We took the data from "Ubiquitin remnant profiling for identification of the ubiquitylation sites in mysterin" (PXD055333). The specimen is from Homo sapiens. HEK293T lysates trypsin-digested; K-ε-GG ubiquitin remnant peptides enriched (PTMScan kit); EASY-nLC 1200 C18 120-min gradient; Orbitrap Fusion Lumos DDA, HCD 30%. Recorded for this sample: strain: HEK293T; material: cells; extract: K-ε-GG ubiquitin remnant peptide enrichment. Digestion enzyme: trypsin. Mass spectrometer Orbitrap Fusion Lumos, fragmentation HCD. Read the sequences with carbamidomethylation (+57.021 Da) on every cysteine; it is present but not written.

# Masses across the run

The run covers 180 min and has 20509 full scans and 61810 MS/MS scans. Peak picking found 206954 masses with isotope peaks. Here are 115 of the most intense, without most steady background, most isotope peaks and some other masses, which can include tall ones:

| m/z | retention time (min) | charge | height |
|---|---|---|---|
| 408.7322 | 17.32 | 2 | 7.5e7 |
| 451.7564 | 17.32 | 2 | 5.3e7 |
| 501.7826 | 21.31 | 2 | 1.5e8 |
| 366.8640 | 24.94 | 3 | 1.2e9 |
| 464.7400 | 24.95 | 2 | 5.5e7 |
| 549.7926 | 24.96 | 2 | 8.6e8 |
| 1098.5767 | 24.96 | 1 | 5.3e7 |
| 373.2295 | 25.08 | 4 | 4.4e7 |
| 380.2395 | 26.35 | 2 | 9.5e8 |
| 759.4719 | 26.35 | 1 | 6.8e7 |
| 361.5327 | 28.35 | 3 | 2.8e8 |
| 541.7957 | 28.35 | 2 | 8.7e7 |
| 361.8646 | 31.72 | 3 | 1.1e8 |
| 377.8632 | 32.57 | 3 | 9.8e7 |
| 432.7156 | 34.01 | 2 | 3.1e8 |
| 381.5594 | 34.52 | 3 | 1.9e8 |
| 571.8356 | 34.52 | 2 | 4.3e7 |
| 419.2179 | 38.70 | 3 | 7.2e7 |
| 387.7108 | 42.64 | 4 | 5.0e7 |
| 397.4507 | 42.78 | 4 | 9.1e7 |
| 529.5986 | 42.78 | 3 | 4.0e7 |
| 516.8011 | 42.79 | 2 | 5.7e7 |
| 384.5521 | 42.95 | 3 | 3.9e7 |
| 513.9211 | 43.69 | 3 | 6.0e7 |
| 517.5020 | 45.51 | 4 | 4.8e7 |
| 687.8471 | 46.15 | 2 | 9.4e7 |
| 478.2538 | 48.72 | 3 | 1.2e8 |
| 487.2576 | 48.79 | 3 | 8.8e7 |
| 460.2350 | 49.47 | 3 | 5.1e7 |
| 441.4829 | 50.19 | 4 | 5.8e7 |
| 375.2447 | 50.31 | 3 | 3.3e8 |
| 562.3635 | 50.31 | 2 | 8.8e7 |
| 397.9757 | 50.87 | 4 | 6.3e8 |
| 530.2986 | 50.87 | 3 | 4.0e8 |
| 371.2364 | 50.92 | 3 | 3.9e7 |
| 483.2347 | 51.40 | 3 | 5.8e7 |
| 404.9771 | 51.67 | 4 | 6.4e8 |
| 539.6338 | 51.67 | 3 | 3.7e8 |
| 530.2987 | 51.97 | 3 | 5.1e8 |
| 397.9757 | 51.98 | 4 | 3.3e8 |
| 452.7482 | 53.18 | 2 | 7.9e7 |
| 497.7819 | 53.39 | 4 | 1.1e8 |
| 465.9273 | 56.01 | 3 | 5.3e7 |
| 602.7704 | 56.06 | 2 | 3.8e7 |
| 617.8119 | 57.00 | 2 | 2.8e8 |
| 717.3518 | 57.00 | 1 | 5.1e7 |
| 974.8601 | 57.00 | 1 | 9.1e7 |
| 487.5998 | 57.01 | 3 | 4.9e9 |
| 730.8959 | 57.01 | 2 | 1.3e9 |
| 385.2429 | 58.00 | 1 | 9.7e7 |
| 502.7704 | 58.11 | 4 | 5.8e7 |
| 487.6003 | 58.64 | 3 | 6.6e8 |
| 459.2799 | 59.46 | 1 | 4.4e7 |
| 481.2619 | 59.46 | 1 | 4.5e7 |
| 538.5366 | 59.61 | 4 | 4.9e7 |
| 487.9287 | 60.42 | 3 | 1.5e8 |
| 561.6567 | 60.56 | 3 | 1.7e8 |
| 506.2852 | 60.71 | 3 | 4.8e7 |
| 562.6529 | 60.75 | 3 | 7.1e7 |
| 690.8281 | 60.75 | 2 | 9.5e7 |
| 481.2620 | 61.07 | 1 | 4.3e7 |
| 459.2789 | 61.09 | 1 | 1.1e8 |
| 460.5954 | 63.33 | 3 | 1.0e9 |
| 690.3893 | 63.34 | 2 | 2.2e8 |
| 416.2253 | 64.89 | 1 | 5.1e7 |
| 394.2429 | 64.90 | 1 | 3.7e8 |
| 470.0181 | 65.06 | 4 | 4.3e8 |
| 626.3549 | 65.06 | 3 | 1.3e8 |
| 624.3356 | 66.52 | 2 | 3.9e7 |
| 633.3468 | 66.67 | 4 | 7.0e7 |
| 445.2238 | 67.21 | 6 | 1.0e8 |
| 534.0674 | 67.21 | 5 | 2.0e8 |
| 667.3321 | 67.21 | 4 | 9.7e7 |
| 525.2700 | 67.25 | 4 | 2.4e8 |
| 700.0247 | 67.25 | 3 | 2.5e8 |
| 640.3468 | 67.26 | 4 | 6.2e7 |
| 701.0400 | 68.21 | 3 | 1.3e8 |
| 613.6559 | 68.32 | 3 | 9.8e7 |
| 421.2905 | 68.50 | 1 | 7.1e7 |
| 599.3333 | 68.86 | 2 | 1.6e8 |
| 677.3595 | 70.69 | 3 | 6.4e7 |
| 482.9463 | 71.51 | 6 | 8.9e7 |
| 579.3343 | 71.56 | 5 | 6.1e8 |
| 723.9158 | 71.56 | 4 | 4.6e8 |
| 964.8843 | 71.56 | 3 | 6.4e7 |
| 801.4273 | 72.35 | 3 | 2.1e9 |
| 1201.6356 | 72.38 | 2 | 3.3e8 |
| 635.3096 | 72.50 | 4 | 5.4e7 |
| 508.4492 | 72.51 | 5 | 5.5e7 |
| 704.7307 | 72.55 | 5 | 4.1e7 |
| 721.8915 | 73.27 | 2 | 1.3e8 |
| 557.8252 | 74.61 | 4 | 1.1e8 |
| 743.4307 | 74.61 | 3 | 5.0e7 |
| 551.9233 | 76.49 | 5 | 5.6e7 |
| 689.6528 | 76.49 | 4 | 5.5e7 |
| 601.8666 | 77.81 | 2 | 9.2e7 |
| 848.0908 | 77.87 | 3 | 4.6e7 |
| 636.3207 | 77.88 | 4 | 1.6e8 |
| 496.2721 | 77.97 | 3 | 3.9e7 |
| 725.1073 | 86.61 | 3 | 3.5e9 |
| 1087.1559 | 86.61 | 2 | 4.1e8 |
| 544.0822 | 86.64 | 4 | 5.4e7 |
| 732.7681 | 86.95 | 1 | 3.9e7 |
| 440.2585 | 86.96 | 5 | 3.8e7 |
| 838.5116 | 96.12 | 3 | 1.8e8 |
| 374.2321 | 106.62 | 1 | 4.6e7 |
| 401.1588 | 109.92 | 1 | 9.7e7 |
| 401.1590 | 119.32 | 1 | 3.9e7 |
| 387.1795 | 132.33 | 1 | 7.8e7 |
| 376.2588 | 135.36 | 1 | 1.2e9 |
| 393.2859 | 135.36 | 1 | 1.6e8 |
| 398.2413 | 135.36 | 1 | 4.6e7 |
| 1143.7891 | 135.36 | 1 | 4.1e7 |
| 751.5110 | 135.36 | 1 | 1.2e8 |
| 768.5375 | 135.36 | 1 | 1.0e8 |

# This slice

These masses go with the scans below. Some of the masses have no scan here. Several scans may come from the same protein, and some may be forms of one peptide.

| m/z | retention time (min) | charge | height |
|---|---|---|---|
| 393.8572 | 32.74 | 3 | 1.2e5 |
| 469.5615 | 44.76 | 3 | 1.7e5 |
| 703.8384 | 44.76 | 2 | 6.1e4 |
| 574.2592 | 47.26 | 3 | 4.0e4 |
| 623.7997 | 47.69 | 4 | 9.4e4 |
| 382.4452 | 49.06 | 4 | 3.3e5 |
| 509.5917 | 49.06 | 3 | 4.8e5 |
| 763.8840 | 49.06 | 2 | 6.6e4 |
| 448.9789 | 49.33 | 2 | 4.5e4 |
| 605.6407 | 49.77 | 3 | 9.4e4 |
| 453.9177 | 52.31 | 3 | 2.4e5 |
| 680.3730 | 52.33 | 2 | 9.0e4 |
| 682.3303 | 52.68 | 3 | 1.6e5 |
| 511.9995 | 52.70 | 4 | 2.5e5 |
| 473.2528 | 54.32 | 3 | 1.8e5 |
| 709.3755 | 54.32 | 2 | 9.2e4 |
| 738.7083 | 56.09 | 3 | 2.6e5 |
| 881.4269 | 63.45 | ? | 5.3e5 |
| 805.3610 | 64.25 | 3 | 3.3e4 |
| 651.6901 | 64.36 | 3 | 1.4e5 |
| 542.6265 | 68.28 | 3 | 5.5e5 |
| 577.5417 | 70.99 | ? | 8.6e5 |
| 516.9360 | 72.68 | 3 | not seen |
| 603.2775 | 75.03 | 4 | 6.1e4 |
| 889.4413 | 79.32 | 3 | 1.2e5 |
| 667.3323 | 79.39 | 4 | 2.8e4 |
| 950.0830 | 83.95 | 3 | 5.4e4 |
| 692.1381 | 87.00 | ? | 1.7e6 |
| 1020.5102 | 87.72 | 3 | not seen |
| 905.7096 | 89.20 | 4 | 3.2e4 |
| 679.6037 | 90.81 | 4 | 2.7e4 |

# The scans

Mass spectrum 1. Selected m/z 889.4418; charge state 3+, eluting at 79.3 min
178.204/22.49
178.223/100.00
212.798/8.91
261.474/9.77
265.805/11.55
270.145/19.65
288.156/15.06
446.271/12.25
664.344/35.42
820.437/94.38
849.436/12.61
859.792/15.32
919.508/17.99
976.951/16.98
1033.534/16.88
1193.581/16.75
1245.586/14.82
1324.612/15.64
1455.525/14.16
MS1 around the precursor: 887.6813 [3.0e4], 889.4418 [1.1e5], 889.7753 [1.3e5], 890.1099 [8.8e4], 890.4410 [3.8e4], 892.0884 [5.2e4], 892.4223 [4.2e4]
ID: SSIINSLK(gg)QEQMCNVGVSMGLTR (probable)
From: Guanine nucleotide-binding protein-like 3 (GNL3, Q9BVP2)
Matched peaks:
178.204/22.49 ?
178.223/100.00 ?
212.798/8.91 ?
261.474/9.77 ?
265.805/11.55 ?
270.145/19.65 b3-H2O
288.156/15.06 b3
446.271/12.25 y4
664.344/35.42 y6
820.437/94.38 y8
849.436/12.61 ?
859.792/15.32 ?
919.508/17.99 y9
976.951/16.98 ?
1033.534/16.88 y10
1193.581/16.75 y11
1245.586/14.82 ?
1324.612/15.64 y12
1455.525/14.16 ?

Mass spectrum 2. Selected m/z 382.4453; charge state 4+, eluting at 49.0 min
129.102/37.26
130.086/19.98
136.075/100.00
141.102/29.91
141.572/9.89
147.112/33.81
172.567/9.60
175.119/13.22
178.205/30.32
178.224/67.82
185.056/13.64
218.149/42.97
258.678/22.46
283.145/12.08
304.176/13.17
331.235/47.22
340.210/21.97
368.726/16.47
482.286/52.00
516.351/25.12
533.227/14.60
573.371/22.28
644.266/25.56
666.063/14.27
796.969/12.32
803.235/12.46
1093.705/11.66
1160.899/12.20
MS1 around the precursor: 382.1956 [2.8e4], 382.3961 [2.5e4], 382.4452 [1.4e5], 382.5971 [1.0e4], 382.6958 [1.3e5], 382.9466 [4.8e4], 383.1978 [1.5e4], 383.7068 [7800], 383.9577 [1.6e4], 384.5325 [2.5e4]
ID: DDREQFYK(gg)IAK (secure)
From: Ubiquitin-conjugating enzyme E2 G2 (UBE2G2, P60604)
Matched peaks:
129.102/37.26 y1-H2O
130.086/19.98 y1-NH3
136.075/100.00 immonium Y
141.102/29.91 ?
141.572/9.89 ?
147.112/33.81 y1
172.567/9.60 ?
175.119/13.22 ?
178.205/30.32 ?
178.224/67.82 ?
185.056/13.64 ?
218.149/42.97 y2
258.678/22.46 ?
283.145/12.08 ?
304.176/13.17 ?
331.235/47.22 y3
340.210/21.97 ?
368.726/16.47 y5(2+)
482.286/52.00 ?
516.351/25.12 ?
533.227/14.60 ?
573.371/22.28 y4
644.266/25.56 b5
666.063/14.27 ?
796.969/12.32 ?
803.235/12.46 ?
1093.705/11.66 ?
1160.899/12.20 ?

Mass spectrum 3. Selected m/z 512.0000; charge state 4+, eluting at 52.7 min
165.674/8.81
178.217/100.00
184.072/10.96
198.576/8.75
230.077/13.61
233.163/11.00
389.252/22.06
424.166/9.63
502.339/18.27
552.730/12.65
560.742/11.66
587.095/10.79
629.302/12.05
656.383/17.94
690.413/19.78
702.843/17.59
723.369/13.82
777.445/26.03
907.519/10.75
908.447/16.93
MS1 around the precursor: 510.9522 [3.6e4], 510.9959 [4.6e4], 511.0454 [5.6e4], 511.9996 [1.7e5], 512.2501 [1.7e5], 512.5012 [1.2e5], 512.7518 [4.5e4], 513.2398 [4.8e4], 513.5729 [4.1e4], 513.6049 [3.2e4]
ID: NDGSAERPYFMSSTLK(gg)K (probable)
From: Choline transporter-like protein 2 (SLC44A2, Q8IWA5)
Matched peaks:
165.674/8.81 ?
178.217/100.00 ?
184.072/10.96 ?
198.576/8.75 ?
230.077/13.61 b2
233.163/11.00 ?
389.252/22.06 y2
424.166/9.63 ?
502.339/18.27 y3
552.730/12.65 ?
560.742/11.66 b10-NH3(2+)
587.095/10.79 ?
629.302/12.05 ?
656.383/17.94 ?
690.413/19.78 y5
702.843/17.59 ?
723.369/13.82 ?
777.445/26.03 y6
907.519/10.75 ?
908.447/16.93 y15(2+)

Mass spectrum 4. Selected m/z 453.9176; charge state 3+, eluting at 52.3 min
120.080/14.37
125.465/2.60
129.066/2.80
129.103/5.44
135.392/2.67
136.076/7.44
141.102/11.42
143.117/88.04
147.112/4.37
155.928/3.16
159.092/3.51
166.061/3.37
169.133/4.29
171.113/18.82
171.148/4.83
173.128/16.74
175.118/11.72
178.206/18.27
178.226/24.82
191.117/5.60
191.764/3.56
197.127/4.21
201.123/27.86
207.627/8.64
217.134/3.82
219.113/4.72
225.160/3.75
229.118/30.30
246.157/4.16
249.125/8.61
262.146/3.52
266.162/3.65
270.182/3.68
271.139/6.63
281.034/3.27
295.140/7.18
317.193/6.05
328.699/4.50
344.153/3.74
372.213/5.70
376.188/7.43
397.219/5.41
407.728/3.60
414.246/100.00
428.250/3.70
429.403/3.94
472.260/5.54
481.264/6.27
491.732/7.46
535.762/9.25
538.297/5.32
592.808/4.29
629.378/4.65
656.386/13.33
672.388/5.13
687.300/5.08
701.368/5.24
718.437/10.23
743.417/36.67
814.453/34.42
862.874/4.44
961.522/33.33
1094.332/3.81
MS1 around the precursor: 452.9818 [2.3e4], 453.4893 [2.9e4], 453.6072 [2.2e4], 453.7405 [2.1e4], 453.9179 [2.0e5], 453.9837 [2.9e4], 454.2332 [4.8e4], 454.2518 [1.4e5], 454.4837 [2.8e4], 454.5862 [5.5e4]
ID: GIVEFASK(gg)PAAR (secure)
From: Splicing factor, proline- and glutamine-rich (SFPQ, P23246)
Matched peaks:
120.080/14.37 immonium F
125.465/2.60 ?
129.066/2.80 ?
129.103/5.44 ?
135.392/2.67 ?
136.076/7.44 ?
141.102/11.42 ?
143.117/88.04 a2
147.112/4.37 ?
155.928/3.16 ?
159.092/3.51 ?
166.061/3.37 ?
169.133/4.29 ?
171.113/18.82 b2
171.148/4.83 ?
173.128/16.74 ?
175.118/11.72 y1
178.206/18.27 ?
178.226/24.82 ?
191.117/5.60 internal FA-CO
191.764/3.56 ?
197.127/4.21 ?
201.123/27.86 internal VE-CO
207.627/8.64 y4(2+)
217.134/3.82 ?
219.113/4.72 internal FA
225.160/3.75 ?
229.118/30.30 internal VE
246.157/4.16 y2
249.125/8.61 ?
262.146/3.52 ?
266.162/3.65 ?
270.182/3.68 b3
271.139/6.63 ?
281.034/3.27 ?
295.140/7.18 ?
317.193/6.05 y3
328.699/4.50 y5(2+)
344.153/3.74 ?
372.213/5.70 y6(2+)
376.188/7.43 internal VEF
397.219/5.41 y4-NH3
407.728/3.60 y7(2+)
414.246/100.00 y4
428.250/3.70 ?
429.403/3.94 ?
472.260/5.54 y8-H2O(2+)
481.264/6.27 y8(2+)
491.732/7.46 ?
535.762/9.25 ?
538.297/5.32 ?
592.808/4.29 ?
629.378/4.65 ?
656.386/13.33 y5
672.388/5.13 ?
687.300/5.08 ?
701.368/5.24 ?
718.437/10.23 ?
743.417/36.67 y6
814.453/34.42 y7
862.874/4.44 ?
961.522/33.33 y8
1094.332/3.81 ?

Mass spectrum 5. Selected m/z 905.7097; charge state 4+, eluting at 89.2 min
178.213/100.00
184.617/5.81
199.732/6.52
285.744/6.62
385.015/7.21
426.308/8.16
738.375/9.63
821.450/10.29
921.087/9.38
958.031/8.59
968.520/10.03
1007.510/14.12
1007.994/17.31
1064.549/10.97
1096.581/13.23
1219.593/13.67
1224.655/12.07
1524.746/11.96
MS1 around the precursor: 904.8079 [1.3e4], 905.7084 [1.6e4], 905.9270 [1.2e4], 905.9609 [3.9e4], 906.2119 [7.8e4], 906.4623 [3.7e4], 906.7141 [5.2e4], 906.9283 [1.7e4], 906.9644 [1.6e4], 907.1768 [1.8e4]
ID: ALKLPSTGEGTQFYLFENVDNAQQFK(gg)QLYR (uncertain)
From: Heme oxygenase 2 (HMOX2, P30519), if the peptide is right
Matched peaks:
178.213/100.00 ?
184.617/5.81 ?
199.732/6.52 ?
285.744/6.62 ?
385.015/7.21 ?
426.308/8.16 b4
738.375/9.63 b14-H2O(2+)
821.450/10.29 y5
921.087/9.38 ?
958.031/8.59 ?
968.520/10.03 y6
1007.510/14.12 y15(2+)
1007.994/17.31 ?
1064.549/10.97 ?
1096.581/13.23 y7
1219.593/13.67 ?
1224.655/12.07 y8
1524.746/11.96 y11

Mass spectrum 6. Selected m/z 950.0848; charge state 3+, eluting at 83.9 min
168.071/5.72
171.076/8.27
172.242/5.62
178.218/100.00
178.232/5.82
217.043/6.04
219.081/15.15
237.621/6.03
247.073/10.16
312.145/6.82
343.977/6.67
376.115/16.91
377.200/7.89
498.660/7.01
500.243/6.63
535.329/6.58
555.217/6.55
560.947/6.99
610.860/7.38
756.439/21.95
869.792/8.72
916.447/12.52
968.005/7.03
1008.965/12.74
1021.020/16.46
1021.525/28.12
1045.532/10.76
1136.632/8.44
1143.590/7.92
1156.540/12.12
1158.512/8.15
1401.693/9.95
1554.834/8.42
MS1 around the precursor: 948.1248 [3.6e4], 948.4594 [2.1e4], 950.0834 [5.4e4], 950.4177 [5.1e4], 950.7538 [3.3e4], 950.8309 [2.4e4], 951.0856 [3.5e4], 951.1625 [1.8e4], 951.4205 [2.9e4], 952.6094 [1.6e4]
ID: DMEYFFGENWEEQVQCPK(gg)AAQK (uncertain); DMEYFFGENWEEQVQCPKAAQK(gg) (outside chance)
From: Heme oxygenase 2 (HMOX2, P30519), if the peptide is right
Matched peaks for the first candidate:
168.071/5.72 ?
171.076/8.27 ?
172.242/5.62 ?
178.218/100.00 ?
178.232/5.82 ?
217.043/6.04 ?
219.081/15.15 a2
237.621/6.03 ?
247.073/10.16 b2
312.145/6.82 ?
343.977/6.67 ?
376.115/16.91 b3
377.200/7.89 ?
498.660/7.01 ?
500.243/6.63 ?
535.329/6.58 ?
555.217/6.55 ?
560.947/6.99 ?
610.860/7.38 ?
756.439/21.95 y6
869.792/8.72 ?
916.447/12.52 ?
968.005/7.03 ?
1008.965/12.74 ?
1021.020/16.46 ?
1021.525/28.12 ?
1045.532/10.76 ?
1136.632/8.44 ?
1143.590/7.92 y9
1156.540/12.12 ?
1158.512/8.15 ?
1401.693/9.95 ?
1554.834/8.42 ?

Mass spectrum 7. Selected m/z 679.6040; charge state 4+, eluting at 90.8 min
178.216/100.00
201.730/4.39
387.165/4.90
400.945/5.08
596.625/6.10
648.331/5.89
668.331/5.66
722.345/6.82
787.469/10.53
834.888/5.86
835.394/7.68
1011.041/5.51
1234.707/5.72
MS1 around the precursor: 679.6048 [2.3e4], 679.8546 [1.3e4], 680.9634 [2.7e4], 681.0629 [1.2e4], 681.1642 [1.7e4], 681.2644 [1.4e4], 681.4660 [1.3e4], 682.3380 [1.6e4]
ID: RFEIPDEEHCLK(gg)FLSAVLAAQK (uncertain)
From: Inositol polyphosphate 5-phosphatase OCRL (OCRL, Q01968), if the peptide is right
Matched peaks:
178.216/100.00 ?
201.730/4.39 ?
387.165/4.90 ?
400.945/5.08 ?
596.625/6.10 ?
648.331/5.89 ?
668.331/5.66 ?
722.345/6.82 ?
787.469/10.53 y8
834.888/5.86 b12(2+)
835.394/7.68 b12(2+) iso1
1011.041/5.51 ?
1234.707/5.72 ?

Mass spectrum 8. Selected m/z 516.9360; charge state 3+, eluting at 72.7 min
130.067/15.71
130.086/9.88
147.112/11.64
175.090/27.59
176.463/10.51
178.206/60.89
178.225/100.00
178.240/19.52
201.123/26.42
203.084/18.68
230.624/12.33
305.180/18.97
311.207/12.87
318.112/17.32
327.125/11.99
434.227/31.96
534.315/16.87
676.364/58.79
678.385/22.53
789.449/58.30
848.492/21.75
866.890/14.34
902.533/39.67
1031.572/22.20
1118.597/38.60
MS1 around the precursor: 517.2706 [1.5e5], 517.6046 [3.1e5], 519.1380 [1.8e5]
ID: MADLSELLK(gg)EGTK (secure)
From: Heme oxygenase 2 (HMOX2, P30519)
Matched peaks:
130.067/15.71 ?
130.086/9.88 y1-NH3
147.112/11.64 y1
175.090/27.59 a2
176.463/10.51 ?
178.206/60.89 ?
178.225/100.00 ?
178.240/19.52 ?
201.123/26.42 internal LS
203.084/18.68 b2
230.624/12.33 ?
305.180/18.97 y3
311.207/12.87 ?
318.112/17.32 b3
327.125/11.99 ?
434.227/31.96 y4
534.315/16.87 ?
676.364/58.79 y5
678.385/22.53 ?
789.449/58.30 y6
848.492/21.75 ?
866.890/14.34 ?
902.533/39.67 y7
1031.572/22.20 y8
1118.597/38.60 y9

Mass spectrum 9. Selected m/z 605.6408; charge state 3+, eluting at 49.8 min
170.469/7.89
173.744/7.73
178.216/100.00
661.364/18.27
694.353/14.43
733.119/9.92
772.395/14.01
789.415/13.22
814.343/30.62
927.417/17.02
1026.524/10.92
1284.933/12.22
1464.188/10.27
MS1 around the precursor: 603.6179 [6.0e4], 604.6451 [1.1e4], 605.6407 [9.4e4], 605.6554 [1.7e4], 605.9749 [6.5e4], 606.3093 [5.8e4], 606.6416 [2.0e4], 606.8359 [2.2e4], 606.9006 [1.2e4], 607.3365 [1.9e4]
ID: CPQVEEAIVQSGQK(gg)K (probable)
From: Guanine nucleotide-binding protein-like 3 (GNL3, Q9BVP2)
Matched peaks:
170.469/7.89 ?
173.744/7.73 ?
178.216/100.00 ?
661.364/18.27 y5
694.353/14.43 ?
733.119/9.92 ?
772.395/14.01 y6-NH3
789.415/13.22 y6
814.343/30.62 b7
927.417/17.02 b8
1026.524/10.92 ?
1284.933/12.22 ?
1464.188/10.27 ?

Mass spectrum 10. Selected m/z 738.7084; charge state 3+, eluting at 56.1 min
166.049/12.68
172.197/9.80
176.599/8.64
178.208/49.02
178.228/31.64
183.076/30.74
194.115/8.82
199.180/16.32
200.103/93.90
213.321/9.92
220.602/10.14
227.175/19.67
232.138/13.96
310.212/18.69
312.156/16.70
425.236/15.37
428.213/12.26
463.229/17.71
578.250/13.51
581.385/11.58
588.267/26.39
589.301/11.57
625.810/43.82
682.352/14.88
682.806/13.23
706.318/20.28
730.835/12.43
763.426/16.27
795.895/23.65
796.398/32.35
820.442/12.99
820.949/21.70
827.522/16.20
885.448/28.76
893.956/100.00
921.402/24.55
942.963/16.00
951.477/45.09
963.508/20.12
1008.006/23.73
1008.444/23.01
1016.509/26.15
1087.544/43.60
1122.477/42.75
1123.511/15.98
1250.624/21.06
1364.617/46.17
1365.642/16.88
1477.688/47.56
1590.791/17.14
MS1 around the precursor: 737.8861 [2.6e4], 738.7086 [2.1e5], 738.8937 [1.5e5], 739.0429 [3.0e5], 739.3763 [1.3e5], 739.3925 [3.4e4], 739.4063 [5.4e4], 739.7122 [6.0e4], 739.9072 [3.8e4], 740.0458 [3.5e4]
ID: AQIDPVLLK(gg)NSSQQDNSSR (secure)
From: Remodeling and spacing factor 1 (RSF1, Q96T23)
Matched peaks:
166.049/12.68 ?
172.197/9.80 ?
176.599/8.64 ?
178.208/49.02 ?
178.228/31.64 ?
183.076/30.74 b2-NH3
194.115/8.82 ?
199.180/16.32 internal LL-CO
200.103/93.90 b2
213.321/9.92 ?
220.602/10.14 ?
227.175/19.67 internal LL
232.138/13.96 ?
310.212/18.69 internal PVL
312.156/16.70 internal DPV
425.236/15.37 internal IDPV
428.213/12.26 b4
463.229/17.71 y4
578.250/13.51 y5
581.385/11.58 ?
588.267/26.39 ?
589.301/11.57 ?
625.810/43.82 ?
682.352/14.88 b12-NH3(2+)
682.806/13.23 y11(2+)
706.318/20.28 y6
730.835/12.43 y12-NH3(2+)
763.426/16.27 ?
795.895/23.65 y13(2+)
796.398/32.35 y13(2+) iso1
820.442/12.99 ?
820.949/21.70 ?
827.522/16.20 ?
885.448/28.76 y15-NH3(2+)
893.956/100.00 y15(2+)
921.402/24.55 y8
942.963/16.00 y16-NH3(2+)
951.477/45.09 y16(2+)
963.508/20.12 ?
1008.006/23.73 y17(2+)
1008.444/23.01 y9
1016.509/26.15 ?
1087.544/43.60 ?
1122.477/42.75 y10
1123.511/15.98 ?
1250.624/21.06 ?
1364.617/46.17 y11
1365.642/16.88 ?
1477.688/47.56 y12
1590.791/17.14 y13

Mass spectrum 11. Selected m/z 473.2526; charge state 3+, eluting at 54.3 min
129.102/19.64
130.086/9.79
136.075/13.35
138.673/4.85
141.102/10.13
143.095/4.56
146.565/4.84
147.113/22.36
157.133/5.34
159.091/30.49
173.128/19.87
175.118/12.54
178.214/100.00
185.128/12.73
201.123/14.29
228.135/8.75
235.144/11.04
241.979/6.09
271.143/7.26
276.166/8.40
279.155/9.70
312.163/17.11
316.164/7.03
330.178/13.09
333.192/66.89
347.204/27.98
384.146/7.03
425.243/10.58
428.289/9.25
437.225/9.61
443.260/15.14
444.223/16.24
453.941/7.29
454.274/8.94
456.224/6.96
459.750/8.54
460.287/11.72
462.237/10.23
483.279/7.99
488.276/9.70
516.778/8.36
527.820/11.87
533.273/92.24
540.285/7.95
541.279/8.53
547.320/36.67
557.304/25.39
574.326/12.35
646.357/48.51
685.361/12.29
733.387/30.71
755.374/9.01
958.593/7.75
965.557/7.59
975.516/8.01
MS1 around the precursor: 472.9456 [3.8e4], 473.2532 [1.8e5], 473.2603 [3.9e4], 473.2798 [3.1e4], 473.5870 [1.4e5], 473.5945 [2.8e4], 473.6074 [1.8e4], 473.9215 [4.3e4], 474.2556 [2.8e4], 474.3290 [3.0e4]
ID: K(gg)SLNQSLAEWK (secure)
From: Sodium/potassium-transporting ATPase subunit beta-3 (ATP1B3, P54709)
Matched peaks:
129.102/19.64 y1-H2O
130.086/9.79 y1-NH3
136.075/13.35 ?
138.673/4.85 ?
141.102/10.13 ?
143.095/4.56 ?
146.565/4.84 ?
147.113/22.36 y1
157.133/5.34 internal LA-CO
159.091/30.49 immonium W
173.128/19.87 internal SL-CO
175.118/12.54 ?
178.214/100.00 ?
185.128/12.73 internal LA
201.123/14.29 internal SL
228.135/8.75 internal LN
235.144/11.04 ?
241.979/6.09 ?
271.143/7.26 ?
276.166/8.40 ?
279.155/9.70 b4(2+)
312.163/17.11 b2-H2O
316.164/7.03 y2-NH3
330.178/13.09 b2
333.192/66.89 y2
347.204/27.98 ?
384.146/7.03 ?
425.243/10.58 b3-H2O
428.289/9.25 ?
437.225/9.61 ?
443.260/15.14 b3
444.223/16.24 y3-H2O
453.941/7.29 ?
454.274/8.94 ?
456.224/6.96 ?
459.750/8.54 ?
460.287/11.72 ?
462.237/10.23 y3
483.279/7.99 ?
488.276/9.70 ?
516.778/8.36 ?
527.820/11.87 ?
533.273/92.24 y4
540.285/7.95 b4-NH3
541.279/8.53 ?
547.320/36.67 ?
557.304/25.39 b4
574.326/12.35 ?
646.357/48.51 y5
685.361/12.29 b5
733.387/30.71 y6
755.374/9.01 b6-NH3
958.593/7.75 ?
965.557/7.59 ?
975.516/8.01 ?

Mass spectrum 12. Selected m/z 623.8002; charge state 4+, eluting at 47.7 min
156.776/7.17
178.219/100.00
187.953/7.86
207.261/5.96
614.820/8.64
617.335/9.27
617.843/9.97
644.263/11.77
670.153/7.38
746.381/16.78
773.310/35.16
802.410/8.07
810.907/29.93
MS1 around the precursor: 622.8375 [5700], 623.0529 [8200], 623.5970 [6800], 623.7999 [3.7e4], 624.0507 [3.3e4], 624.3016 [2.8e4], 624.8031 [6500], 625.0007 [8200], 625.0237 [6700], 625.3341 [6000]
ID: RGEGEDEVEEESTALQKTDK(gg)K (uncertain); RGEGEDEVEEESTALQK(gg)TDKK (uncertain)
From: Remodeling and spacing factor 1 (RSF1, Q96T23)
Matched peaks for the first candidate:
156.776/7.17 ?
178.219/100.00 ?
187.953/7.86 ?
207.261/5.96 ?
614.820/8.64 ?
617.335/9.27 y10(2+)
617.843/9.97 ?
644.263/11.77 b6
670.153/7.38 ?
746.381/16.78 y12(2+)
773.310/35.16 b7
802.410/8.07 y13-NH3(2+)
810.907/29.93 y13(2+)

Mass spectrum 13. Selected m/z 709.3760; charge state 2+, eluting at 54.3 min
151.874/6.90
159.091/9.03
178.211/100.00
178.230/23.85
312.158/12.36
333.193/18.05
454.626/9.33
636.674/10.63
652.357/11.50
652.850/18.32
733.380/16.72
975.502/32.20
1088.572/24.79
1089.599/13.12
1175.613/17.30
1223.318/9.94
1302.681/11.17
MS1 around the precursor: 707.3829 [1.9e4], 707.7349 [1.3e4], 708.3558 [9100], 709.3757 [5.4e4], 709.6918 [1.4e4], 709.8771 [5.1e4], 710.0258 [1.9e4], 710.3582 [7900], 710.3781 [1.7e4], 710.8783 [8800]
ID: K(gg)SLNQSLAEWK (secure)
From: Sodium/potassium-transporting ATPase subunit beta-3 (ATP1B3, P54709)
Matched peaks:
151.874/6.90 ?
159.091/9.03 immonium W
178.211/100.00 ?
178.230/23.85 ?
312.158/12.36 ?
333.193/18.05 y2
454.626/9.33 ?
636.674/10.63 ?
652.357/11.50 ?
652.850/18.32 ?
733.380/16.72 y6
975.502/32.20 y8
1088.572/24.79 y9
1089.599/13.12 ?
1175.613/17.30 y10
1223.318/9.94 ?
1302.681/11.17 ?

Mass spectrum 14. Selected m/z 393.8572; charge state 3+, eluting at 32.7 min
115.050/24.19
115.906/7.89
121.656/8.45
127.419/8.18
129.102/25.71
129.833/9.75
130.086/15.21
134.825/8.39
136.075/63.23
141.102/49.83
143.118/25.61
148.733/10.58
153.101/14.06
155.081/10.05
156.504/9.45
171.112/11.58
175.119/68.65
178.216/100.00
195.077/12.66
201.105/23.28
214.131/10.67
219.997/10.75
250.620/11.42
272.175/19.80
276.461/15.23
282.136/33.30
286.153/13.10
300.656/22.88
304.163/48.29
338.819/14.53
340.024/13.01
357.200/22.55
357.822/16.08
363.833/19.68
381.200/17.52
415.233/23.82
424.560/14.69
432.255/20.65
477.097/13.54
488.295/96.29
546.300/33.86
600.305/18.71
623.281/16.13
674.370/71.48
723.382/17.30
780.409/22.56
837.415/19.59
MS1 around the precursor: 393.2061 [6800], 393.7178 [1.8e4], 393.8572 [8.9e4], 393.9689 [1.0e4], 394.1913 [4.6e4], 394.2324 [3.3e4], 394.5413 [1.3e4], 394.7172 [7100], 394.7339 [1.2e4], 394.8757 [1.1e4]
ID: NPMYQK(gg)ER (secure)
From: Splicing factor, proline- and glutamine-rich (SFPQ, P23246)
Matched peaks:
115.050/24.19 ?
115.906/7.89 ?
121.656/8.45 ?
127.419/8.18 ?
129.102/25.71 ?
129.833/9.75 ?
130.086/15.21 ?
134.825/8.39 ?
136.075/63.23 immonium Y
141.102/49.83 ?
143.118/25.61 ?
148.733/10.58 ?
153.101/14.06 ?
155.081/10.05 ?
156.504/9.45 ?
171.112/11.58 ?
175.119/68.65 y1
178.216/100.00 ?
195.077/12.66 b2-NH3
201.105/23.28 ?
214.131/10.67 ?
219.997/10.75 ?
250.620/11.42 ?
272.175/19.80 ?
276.461/15.23 ?
282.136/33.30 ?
286.153/13.10 y2-H2O
300.656/22.88 ?
304.163/48.29 y2
338.819/14.53 ?
340.024/13.01 ?
357.200/22.55 ?
357.822/16.08 ?
363.833/19.68 ?
381.200/17.52 ?
415.233/23.82 ?
424.560/14.69 ?
432.255/20.65 ?
477.097/13.54 ?
488.295/96.29 ?
546.300/33.86 y3
600.305/18.71 ?
623.281/16.13 ?
674.370/71.48 y4
723.382/17.30 ?
780.409/22.56 ?
837.415/19.59 y5

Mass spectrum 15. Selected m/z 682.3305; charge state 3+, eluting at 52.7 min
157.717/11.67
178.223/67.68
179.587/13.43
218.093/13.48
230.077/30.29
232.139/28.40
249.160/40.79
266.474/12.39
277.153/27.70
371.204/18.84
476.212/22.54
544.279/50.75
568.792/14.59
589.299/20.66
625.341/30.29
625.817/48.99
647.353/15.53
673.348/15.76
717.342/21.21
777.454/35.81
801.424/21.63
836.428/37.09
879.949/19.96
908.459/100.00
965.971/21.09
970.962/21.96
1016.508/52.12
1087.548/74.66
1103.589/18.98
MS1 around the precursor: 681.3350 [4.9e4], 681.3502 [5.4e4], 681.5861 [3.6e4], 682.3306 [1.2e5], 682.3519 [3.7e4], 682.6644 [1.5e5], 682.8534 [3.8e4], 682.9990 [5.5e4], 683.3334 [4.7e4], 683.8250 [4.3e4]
Same neutral mass as scan 3, in a different charge state and at about the same time. Shared peaks include that scan's b2, y6 and y15(2+).
ID: NDGSAERPYFMSSTLK(gg)K (favoured); NDGSAERPYFMSSTLKK(gg) (outside chance)
From: Choline transporter-like protein 2 (SLC44A2, Q8IWA5)
Matched peaks for the first candidate:
157.717/11.67 ?
178.223/67.68 ?
179.587/13.43 ?
218.093/13.48 ?
230.077/30.29 b2
232.139/28.40 ?
249.160/40.79 ?
266.474/12.39 ?
277.153/27.70 ?
371.204/18.84 ?
476.212/22.54 ?
544.279/50.75 ?
568.792/14.59 ?
589.299/20.66 ?
625.341/30.29 ?
625.817/48.99 ?
647.353/15.53 ?
673.348/15.76 ?
717.342/21.21 ?
777.454/35.81 y6
801.424/21.63 ?
836.428/37.09 y13(2+)
879.949/19.96 y14(2+)
908.459/100.00 y15(2+)
965.971/21.09 y16(2+)
970.962/21.96 ?
1016.508/52.12 ?
1087.548/74.66 ?
1103.589/18.98 ?

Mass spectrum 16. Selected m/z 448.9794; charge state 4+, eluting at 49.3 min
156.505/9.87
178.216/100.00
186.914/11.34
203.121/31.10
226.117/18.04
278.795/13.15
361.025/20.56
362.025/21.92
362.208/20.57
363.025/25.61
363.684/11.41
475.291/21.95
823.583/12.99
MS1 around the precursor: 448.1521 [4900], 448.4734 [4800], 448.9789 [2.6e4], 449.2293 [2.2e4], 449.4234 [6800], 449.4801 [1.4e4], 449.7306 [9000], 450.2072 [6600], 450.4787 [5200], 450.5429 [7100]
ID: MVDKMDQDLK(gg)ISQK (uncertain); MVDK(gg)MDQDLKISQK (outside chance)
From: Synaptosomal-associated protein 29 (SNAP29, O95721), if the peptide is right
Matched peaks for the first candidate:
156.505/9.87 ?
178.216/100.00 ?
186.914/11.34 ?
203.121/31.10 a2
226.117/18.04 ?
278.795/13.15 ?
361.025/20.56 ?
362.025/21.92 ?
362.208/20.57 y3
363.025/25.61 ?
363.684/11.41 ?
475.291/21.95 y4
823.583/12.99 ?

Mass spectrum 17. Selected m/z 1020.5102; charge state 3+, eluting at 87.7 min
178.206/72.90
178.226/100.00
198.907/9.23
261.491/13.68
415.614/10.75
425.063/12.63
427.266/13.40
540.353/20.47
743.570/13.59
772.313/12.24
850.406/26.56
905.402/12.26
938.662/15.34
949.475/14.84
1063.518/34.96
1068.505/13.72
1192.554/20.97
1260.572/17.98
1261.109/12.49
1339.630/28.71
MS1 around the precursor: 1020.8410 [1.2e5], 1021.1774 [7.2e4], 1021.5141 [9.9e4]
ID: ALK(gg)LPSTGEGTQFYLFENVDNAQQFK (probable)
From: Heme oxygenase 2 (HMOX2, P30519)
Matched peaks:
178.206/72.90 ?
178.226/100.00 ?
198.907/9.23 ?
261.491/13.68 ?
415.614/10.75 ?
425.063/12.63 ?
427.266/13.40 b3
540.353/20.47 b4
743.570/13.59 ?
772.313/12.24 ?
850.406/26.56 y7
905.402/12.26 ?
938.662/15.34 ?
949.475/14.84 y8
1063.518/34.96 y9
1068.505/13.72 ?
1192.554/20.97 y10
1260.572/17.98 ?
1261.109/12.49 ?
1339.630/28.71 y11

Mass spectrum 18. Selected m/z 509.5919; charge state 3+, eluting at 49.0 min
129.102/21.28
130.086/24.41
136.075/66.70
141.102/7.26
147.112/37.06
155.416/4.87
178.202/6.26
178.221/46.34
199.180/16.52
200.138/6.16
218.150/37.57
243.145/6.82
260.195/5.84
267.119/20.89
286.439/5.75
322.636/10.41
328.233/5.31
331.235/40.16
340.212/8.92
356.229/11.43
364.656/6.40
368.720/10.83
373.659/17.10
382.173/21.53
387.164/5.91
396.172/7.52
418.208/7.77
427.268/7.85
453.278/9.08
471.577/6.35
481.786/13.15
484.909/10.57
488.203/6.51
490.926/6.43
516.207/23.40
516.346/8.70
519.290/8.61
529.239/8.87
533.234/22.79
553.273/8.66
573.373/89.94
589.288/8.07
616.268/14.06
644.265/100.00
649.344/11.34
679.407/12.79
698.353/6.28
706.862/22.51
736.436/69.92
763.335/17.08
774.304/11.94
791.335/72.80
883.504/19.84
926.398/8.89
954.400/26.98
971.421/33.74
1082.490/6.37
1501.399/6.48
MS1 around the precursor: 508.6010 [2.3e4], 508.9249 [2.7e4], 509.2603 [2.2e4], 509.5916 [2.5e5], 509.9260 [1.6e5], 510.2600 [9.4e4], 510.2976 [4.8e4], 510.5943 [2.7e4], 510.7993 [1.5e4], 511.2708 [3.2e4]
The same neutral mass as scan 2, in a different charge state and at about the same time. The peaks in common include scan 2's b5, y1, y2, y3, y4 and y5(2+).
ID: DDREQFYK(gg)IAK (secure)
From: Ubiquitin-conjugating enzyme E2 G2 (UBE2G2, P60604)
Matched peaks:
129.102/21.28 y1-H2O
130.086/24.41 y1-NH3
136.075/66.70 immonium Y
141.102/7.26 ?
147.112/37.06 y1
155.416/4.87 ?
178.202/6.26 ?
178.221/46.34 ?
199.180/16.52 ?
200.138/6.16 y2-H2O
218.150/37.57 y2
243.145/6.82 ?
260.195/5.84 ?
267.119/20.89 ?
286.439/5.75 ?
322.636/10.41 b5(2+)
328.233/5.31 internal K(gg)I-CO
331.235/40.16 y3
340.212/8.92 ?
356.229/11.43 internal K(gg)I
364.656/6.40 ?
368.720/10.83 y5(2+)
373.659/17.10 ?
382.173/21.53 ?
387.164/5.91 b3
396.172/7.52 b6(2+)
418.208/7.77 ?
427.268/7.85 internal K(gg)IA
453.278/9.08 ?
471.577/6.35 ?
481.786/13.15 ?
484.909/10.57 ?
488.203/6.51 ?
490.926/6.43 ?
516.207/23.40 b4
516.346/8.70 ?
519.290/8.61 internal YK(gg)I
529.239/8.87 internal DREQ
533.234/22.79 ?
553.273/8.66 ?
573.373/89.94 y4
589.288/8.07 ?
616.268/14.06 a5
644.265/100.00 b5
649.344/11.34 ?
679.407/12.79 ?
698.353/6.28 ?
706.862/22.51 ?
736.436/69.92 y5
763.335/17.08 a6
774.304/11.94 b6-NH3
791.335/72.80 b6
883.504/19.84 y6
926.398/8.89 a7
954.400/26.98 b7
971.421/33.74 ?
1082.490/6.37 ?
1501.399/6.48 ?

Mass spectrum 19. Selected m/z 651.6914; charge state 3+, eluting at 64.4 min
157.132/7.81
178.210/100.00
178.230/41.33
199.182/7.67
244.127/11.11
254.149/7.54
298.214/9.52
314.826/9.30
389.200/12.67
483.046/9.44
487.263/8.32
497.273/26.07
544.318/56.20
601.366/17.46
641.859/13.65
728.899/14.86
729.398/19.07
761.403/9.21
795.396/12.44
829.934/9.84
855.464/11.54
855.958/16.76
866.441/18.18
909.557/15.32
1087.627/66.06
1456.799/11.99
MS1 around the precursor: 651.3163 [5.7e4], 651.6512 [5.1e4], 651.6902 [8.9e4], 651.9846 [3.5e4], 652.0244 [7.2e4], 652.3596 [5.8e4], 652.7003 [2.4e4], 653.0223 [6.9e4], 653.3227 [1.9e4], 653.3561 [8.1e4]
ID: KDPGVPNSAPFK(gg)EALLR (probable)
From: Guanine nucleotide-binding protein-like 3 (GNL3, Q9BVP2)
Matched peaks:
157.132/7.81 ?
178.210/100.00 ?
178.230/41.33 ?
199.182/7.67 ?
244.127/11.11 b2
254.149/7.54 internal PGV
298.214/9.52 internal ALL
314.826/9.30 ?
389.200/12.67 b8-H2O(2+)
483.046/9.44 ?
487.263/8.32 internal PFK(gg)
497.273/26.07 b5
544.318/56.20 y8(2+)
601.366/17.46 y5
641.859/13.65 ?
728.899/14.86 y12(2+)
729.398/19.07 y12(2+) iso1
761.403/9.21 ?
795.396/12.44 b8
829.934/9.84 ?
855.464/11.54 y15(2+)
855.958/16.76 ?
866.441/18.18 b9
909.557/15.32 ?
1087.627/66.06 y8
1456.799/11.99 y12

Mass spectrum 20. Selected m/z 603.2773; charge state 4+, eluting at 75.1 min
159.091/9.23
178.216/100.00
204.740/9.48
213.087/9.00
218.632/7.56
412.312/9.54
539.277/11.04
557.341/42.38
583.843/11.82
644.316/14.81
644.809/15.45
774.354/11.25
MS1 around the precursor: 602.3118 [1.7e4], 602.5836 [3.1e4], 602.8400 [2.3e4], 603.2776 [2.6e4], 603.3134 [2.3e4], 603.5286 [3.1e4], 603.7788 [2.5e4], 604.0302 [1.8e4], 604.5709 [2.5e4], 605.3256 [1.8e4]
ID: DK(gg)DGLMYWYQLDQDHNVR (uncertain)
From: Remodeling and spacing factor 1 (RSF1, Q96T23), if the peptide is right
Matched peaks:
159.091/9.23 immonium W
178.216/100.00 ?
204.740/9.48 ?
213.087/9.00 ?
218.632/7.56 ?
412.312/9.54 ?
539.277/11.04 ?
557.341/42.38 ?
583.843/11.82 ?
644.316/14.81 y10(2+)
644.809/15.45 ?
774.354/11.25 b6

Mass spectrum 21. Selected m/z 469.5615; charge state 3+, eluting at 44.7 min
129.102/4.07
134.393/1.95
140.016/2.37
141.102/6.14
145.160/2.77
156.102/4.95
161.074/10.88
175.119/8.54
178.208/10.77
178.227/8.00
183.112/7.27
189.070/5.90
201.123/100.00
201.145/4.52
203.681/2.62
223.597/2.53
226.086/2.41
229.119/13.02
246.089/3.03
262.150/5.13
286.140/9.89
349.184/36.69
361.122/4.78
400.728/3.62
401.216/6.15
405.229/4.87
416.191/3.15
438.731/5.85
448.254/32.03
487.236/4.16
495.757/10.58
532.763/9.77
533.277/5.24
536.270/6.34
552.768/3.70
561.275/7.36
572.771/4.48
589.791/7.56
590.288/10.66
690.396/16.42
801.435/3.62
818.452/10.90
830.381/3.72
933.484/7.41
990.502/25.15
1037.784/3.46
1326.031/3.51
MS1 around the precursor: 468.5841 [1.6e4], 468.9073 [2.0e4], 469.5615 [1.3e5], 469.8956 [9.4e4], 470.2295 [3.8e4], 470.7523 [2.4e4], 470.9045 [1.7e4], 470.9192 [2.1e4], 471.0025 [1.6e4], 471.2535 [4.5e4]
ID: DLGMGDQK(gg)VSSR (secure)
From: Sodium/hydrogen exchanger 7 (SLC9A7, Q96T83)
Matched peaks:
129.102/4.07 ?
134.393/1.95 ?
140.016/2.37 ?
141.102/6.14 ?
145.160/2.77 ?
156.102/4.95 ?
161.074/10.88 internal GM-CO
175.119/8.54 y1
178.208/10.77 ?
178.227/8.00 ?
183.112/7.27 ?
189.070/5.90 internal GM
201.123/100.00 a2
201.145/4.52 ?
203.681/2.62 ?
223.597/2.53 ?
226.086/2.41 ?
229.119/13.02 b2
246.089/3.03 ?
262.150/5.13 y2
286.140/9.89 b3
349.184/36.69 y3
361.122/4.78 internal GMGD
400.728/3.62 y6-H2O(2+)
401.216/6.15 y6-NH3(2+)
405.229/4.87 ?
416.191/3.15 ?
438.731/5.85 ?
448.254/32.03 y4
487.236/4.16 y8-NH3(2+)
495.757/10.58 y8(2+)
532.763/9.77 ?
533.277/5.24 ?
536.270/6.34 ?
552.768/3.70 y9-NH3(2+)
561.275/7.36 y9(2+)
572.771/4.48 ?
589.791/7.56 y10(2+)
590.288/10.66 y10(2+) iso1
690.396/16.42 y5
801.435/3.62 y6-NH3
818.452/10.90 y6
830.381/3.72 ?
933.484/7.41 y7
990.502/25.15 y8
1037.784/3.46 ?
1326.031/3.51 ?

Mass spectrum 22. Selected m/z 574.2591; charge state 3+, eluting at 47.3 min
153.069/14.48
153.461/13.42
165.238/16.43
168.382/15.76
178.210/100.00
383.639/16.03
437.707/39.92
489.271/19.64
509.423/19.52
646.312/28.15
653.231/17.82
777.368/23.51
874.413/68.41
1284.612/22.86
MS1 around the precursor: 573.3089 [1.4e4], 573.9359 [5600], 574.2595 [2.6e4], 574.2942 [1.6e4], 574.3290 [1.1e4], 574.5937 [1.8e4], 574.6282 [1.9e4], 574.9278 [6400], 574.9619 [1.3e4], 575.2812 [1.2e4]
ID: MK(gg)SEEQPMDLENR (probable)
From: Remodeling and spacing factor 1 (RSF1, Q96T23)
Matched peaks:
153.069/14.48 ?
153.461/13.42 ?
165.238/16.43 ?
168.382/15.76 ?
178.210/100.00 ?
383.639/16.03 ?
437.707/39.92 y7(2+)
489.271/19.64 ?
509.423/19.52 ?
646.312/28.15 y5
653.231/17.82 ?
777.368/23.51 y6
874.413/68.41 y7
1284.612/22.86 ?

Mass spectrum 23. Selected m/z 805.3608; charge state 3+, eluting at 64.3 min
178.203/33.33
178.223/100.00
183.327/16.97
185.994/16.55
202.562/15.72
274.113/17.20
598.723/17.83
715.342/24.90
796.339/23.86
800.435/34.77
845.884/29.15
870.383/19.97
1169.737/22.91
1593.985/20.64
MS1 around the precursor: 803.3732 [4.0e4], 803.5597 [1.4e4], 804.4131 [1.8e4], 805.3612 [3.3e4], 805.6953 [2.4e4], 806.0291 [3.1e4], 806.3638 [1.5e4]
ID: (pyro)-QCPLK(gg)VSYGIGDEEHDQEGR (uncertain)
From: DNA repair nuclease/redox regulator APEX1 (APEX1, P27695), if the peptide is right
Matched peaks:
178.203/33.33 ?
178.223/100.00 ?
183.327/16.97 ?
185.994/16.55 ?
202.562/15.72 ?
274.113/17.20 ?
598.723/17.83 ?
715.342/24.90 ?
796.339/23.86 y14(2+)
800.435/34.77 ?
845.884/29.15 y15(2+)
870.383/19.97 y7
1169.737/22.91 ?
1593.985/20.64 ?

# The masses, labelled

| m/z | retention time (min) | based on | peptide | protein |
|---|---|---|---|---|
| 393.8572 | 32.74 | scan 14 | NPMYQK(gg)ER | SFPQ |
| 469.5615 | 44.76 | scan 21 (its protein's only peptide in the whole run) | DLGMGDQK(gg)VSSR | SLC9A7 (rests on one peptide) |
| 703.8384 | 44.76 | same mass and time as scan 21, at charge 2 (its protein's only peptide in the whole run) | DLGMGDQK(gg)VSSR | SLC9A7 (rests on one peptide) |
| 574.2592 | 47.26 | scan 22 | MK(gg)SEEQPMDLENR | RSF1 |
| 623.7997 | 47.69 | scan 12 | RGEGEDEVEEESTALQKTDK(gg)K (site uncertain) | RSF1 |
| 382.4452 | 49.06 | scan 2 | DDREQFYK(gg)IAK | UBE2G2 |
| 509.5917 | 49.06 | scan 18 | DDREQFYK(gg)IAK | UBE2G2 |
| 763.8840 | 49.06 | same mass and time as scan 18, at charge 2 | DDREQFYK(gg)IAK | UBE2G2 |
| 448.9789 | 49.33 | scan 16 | MVDKMDQDLK(gg)ISQK (only a guess) | SNAP29, if the peptide is right |
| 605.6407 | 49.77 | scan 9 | CPQVEEAIVQSGQK(gg)K | GNL3 |
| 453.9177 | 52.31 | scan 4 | GIVEFASK(gg)PAAR | SFPQ |
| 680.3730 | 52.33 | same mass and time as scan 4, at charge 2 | GIVEFASK(gg)PAAR | SFPQ |
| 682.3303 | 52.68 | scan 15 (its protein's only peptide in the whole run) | NDGSAERPYFMSSTLK(gg)K (site uncertain) | SLC44A2 (rests on one peptide) |
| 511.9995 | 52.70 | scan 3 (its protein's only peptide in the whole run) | NDGSAERPYFMSSTLK(gg)K | SLC44A2 (rests on one peptide) |
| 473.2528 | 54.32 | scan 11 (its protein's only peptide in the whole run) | K(gg)SLNQSLAEWK | ATP1B3 (rests on one peptide) |
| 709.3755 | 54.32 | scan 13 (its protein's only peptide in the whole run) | K(gg)SLNQSLAEWK | ATP1B3 (rests on one peptide) |
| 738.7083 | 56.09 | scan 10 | AQIDPVLLK(gg)NSSQQDNSSR | RSF1 |
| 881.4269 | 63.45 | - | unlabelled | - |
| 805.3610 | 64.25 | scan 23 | (pyro)-QCPLK(gg)VSYGIGDEEHDQEGR (uncertain) | APEX1, if the peptide is right |
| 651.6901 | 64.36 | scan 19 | KDPGVPNSAPFK(gg)EALLR | GNL3 |
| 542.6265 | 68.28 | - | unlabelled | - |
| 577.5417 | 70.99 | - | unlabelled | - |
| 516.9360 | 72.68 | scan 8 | MADLSELLK(gg)EGTK | HMOX2 |
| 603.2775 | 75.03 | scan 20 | DK(gg)DGLMYWYQLDQDHNVR (only a guess) | RSF1, if the peptide is right |
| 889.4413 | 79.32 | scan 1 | SSIINSLK(gg)QEQMCNVGVSMGLTR | GNL3 |
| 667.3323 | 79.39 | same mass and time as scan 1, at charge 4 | SSIINSLK(gg)QEQMCNVGVSMGLTR | GNL3 |
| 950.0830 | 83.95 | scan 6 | DMEYFFGENWEEQVQCPK(gg)AAQK (only a guess) | HMOX2, if the peptide is right |
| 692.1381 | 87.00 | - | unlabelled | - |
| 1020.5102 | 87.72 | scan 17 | ALK(gg)LPSTGEGTQFYLFENVDNAQQFK | HMOX2 |
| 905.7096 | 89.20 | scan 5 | ALKLPSTGEGTQFYLFENVDNAQQFK(gg)QLYR (uncertain) | HMOX2, if the peptide is right |
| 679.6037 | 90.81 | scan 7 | RFEIPDEEHCLK(gg)FLSAVLAAQK (uncertain) | OCRL, if the peptide is right |

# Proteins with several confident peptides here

- Scans 1, 9 and 19: 3 peptides of Guanine nucleotide-binding protein-like 3 (GNL3, Q9BVP2). These scans cover residues 46-62, 158-172 and 268-290 of its 549 residues.
- Scans 4 and 14: 2 peptides of Splicing factor, proline- and glutamine-rich (SFPQ, P23246). These scans cover residues 414-425 and 467-474 of its 707 residues.
- Scans 8 and 17: 2 peptides of Heme oxygenase 2 (HMOX2, P30519). These scans cover residues 30-42 and 174-199 of its 316 residues. Scans 5 and 6 may belong here too.
- Scans 10, 12 and 22: 3 peptides of Remodeling and spacing factor 1 (RSF1, Q96T23). These scans cover residues 207-225, 253-265 and 800-820 of its 1441 residues. Scan 20 may belong here too.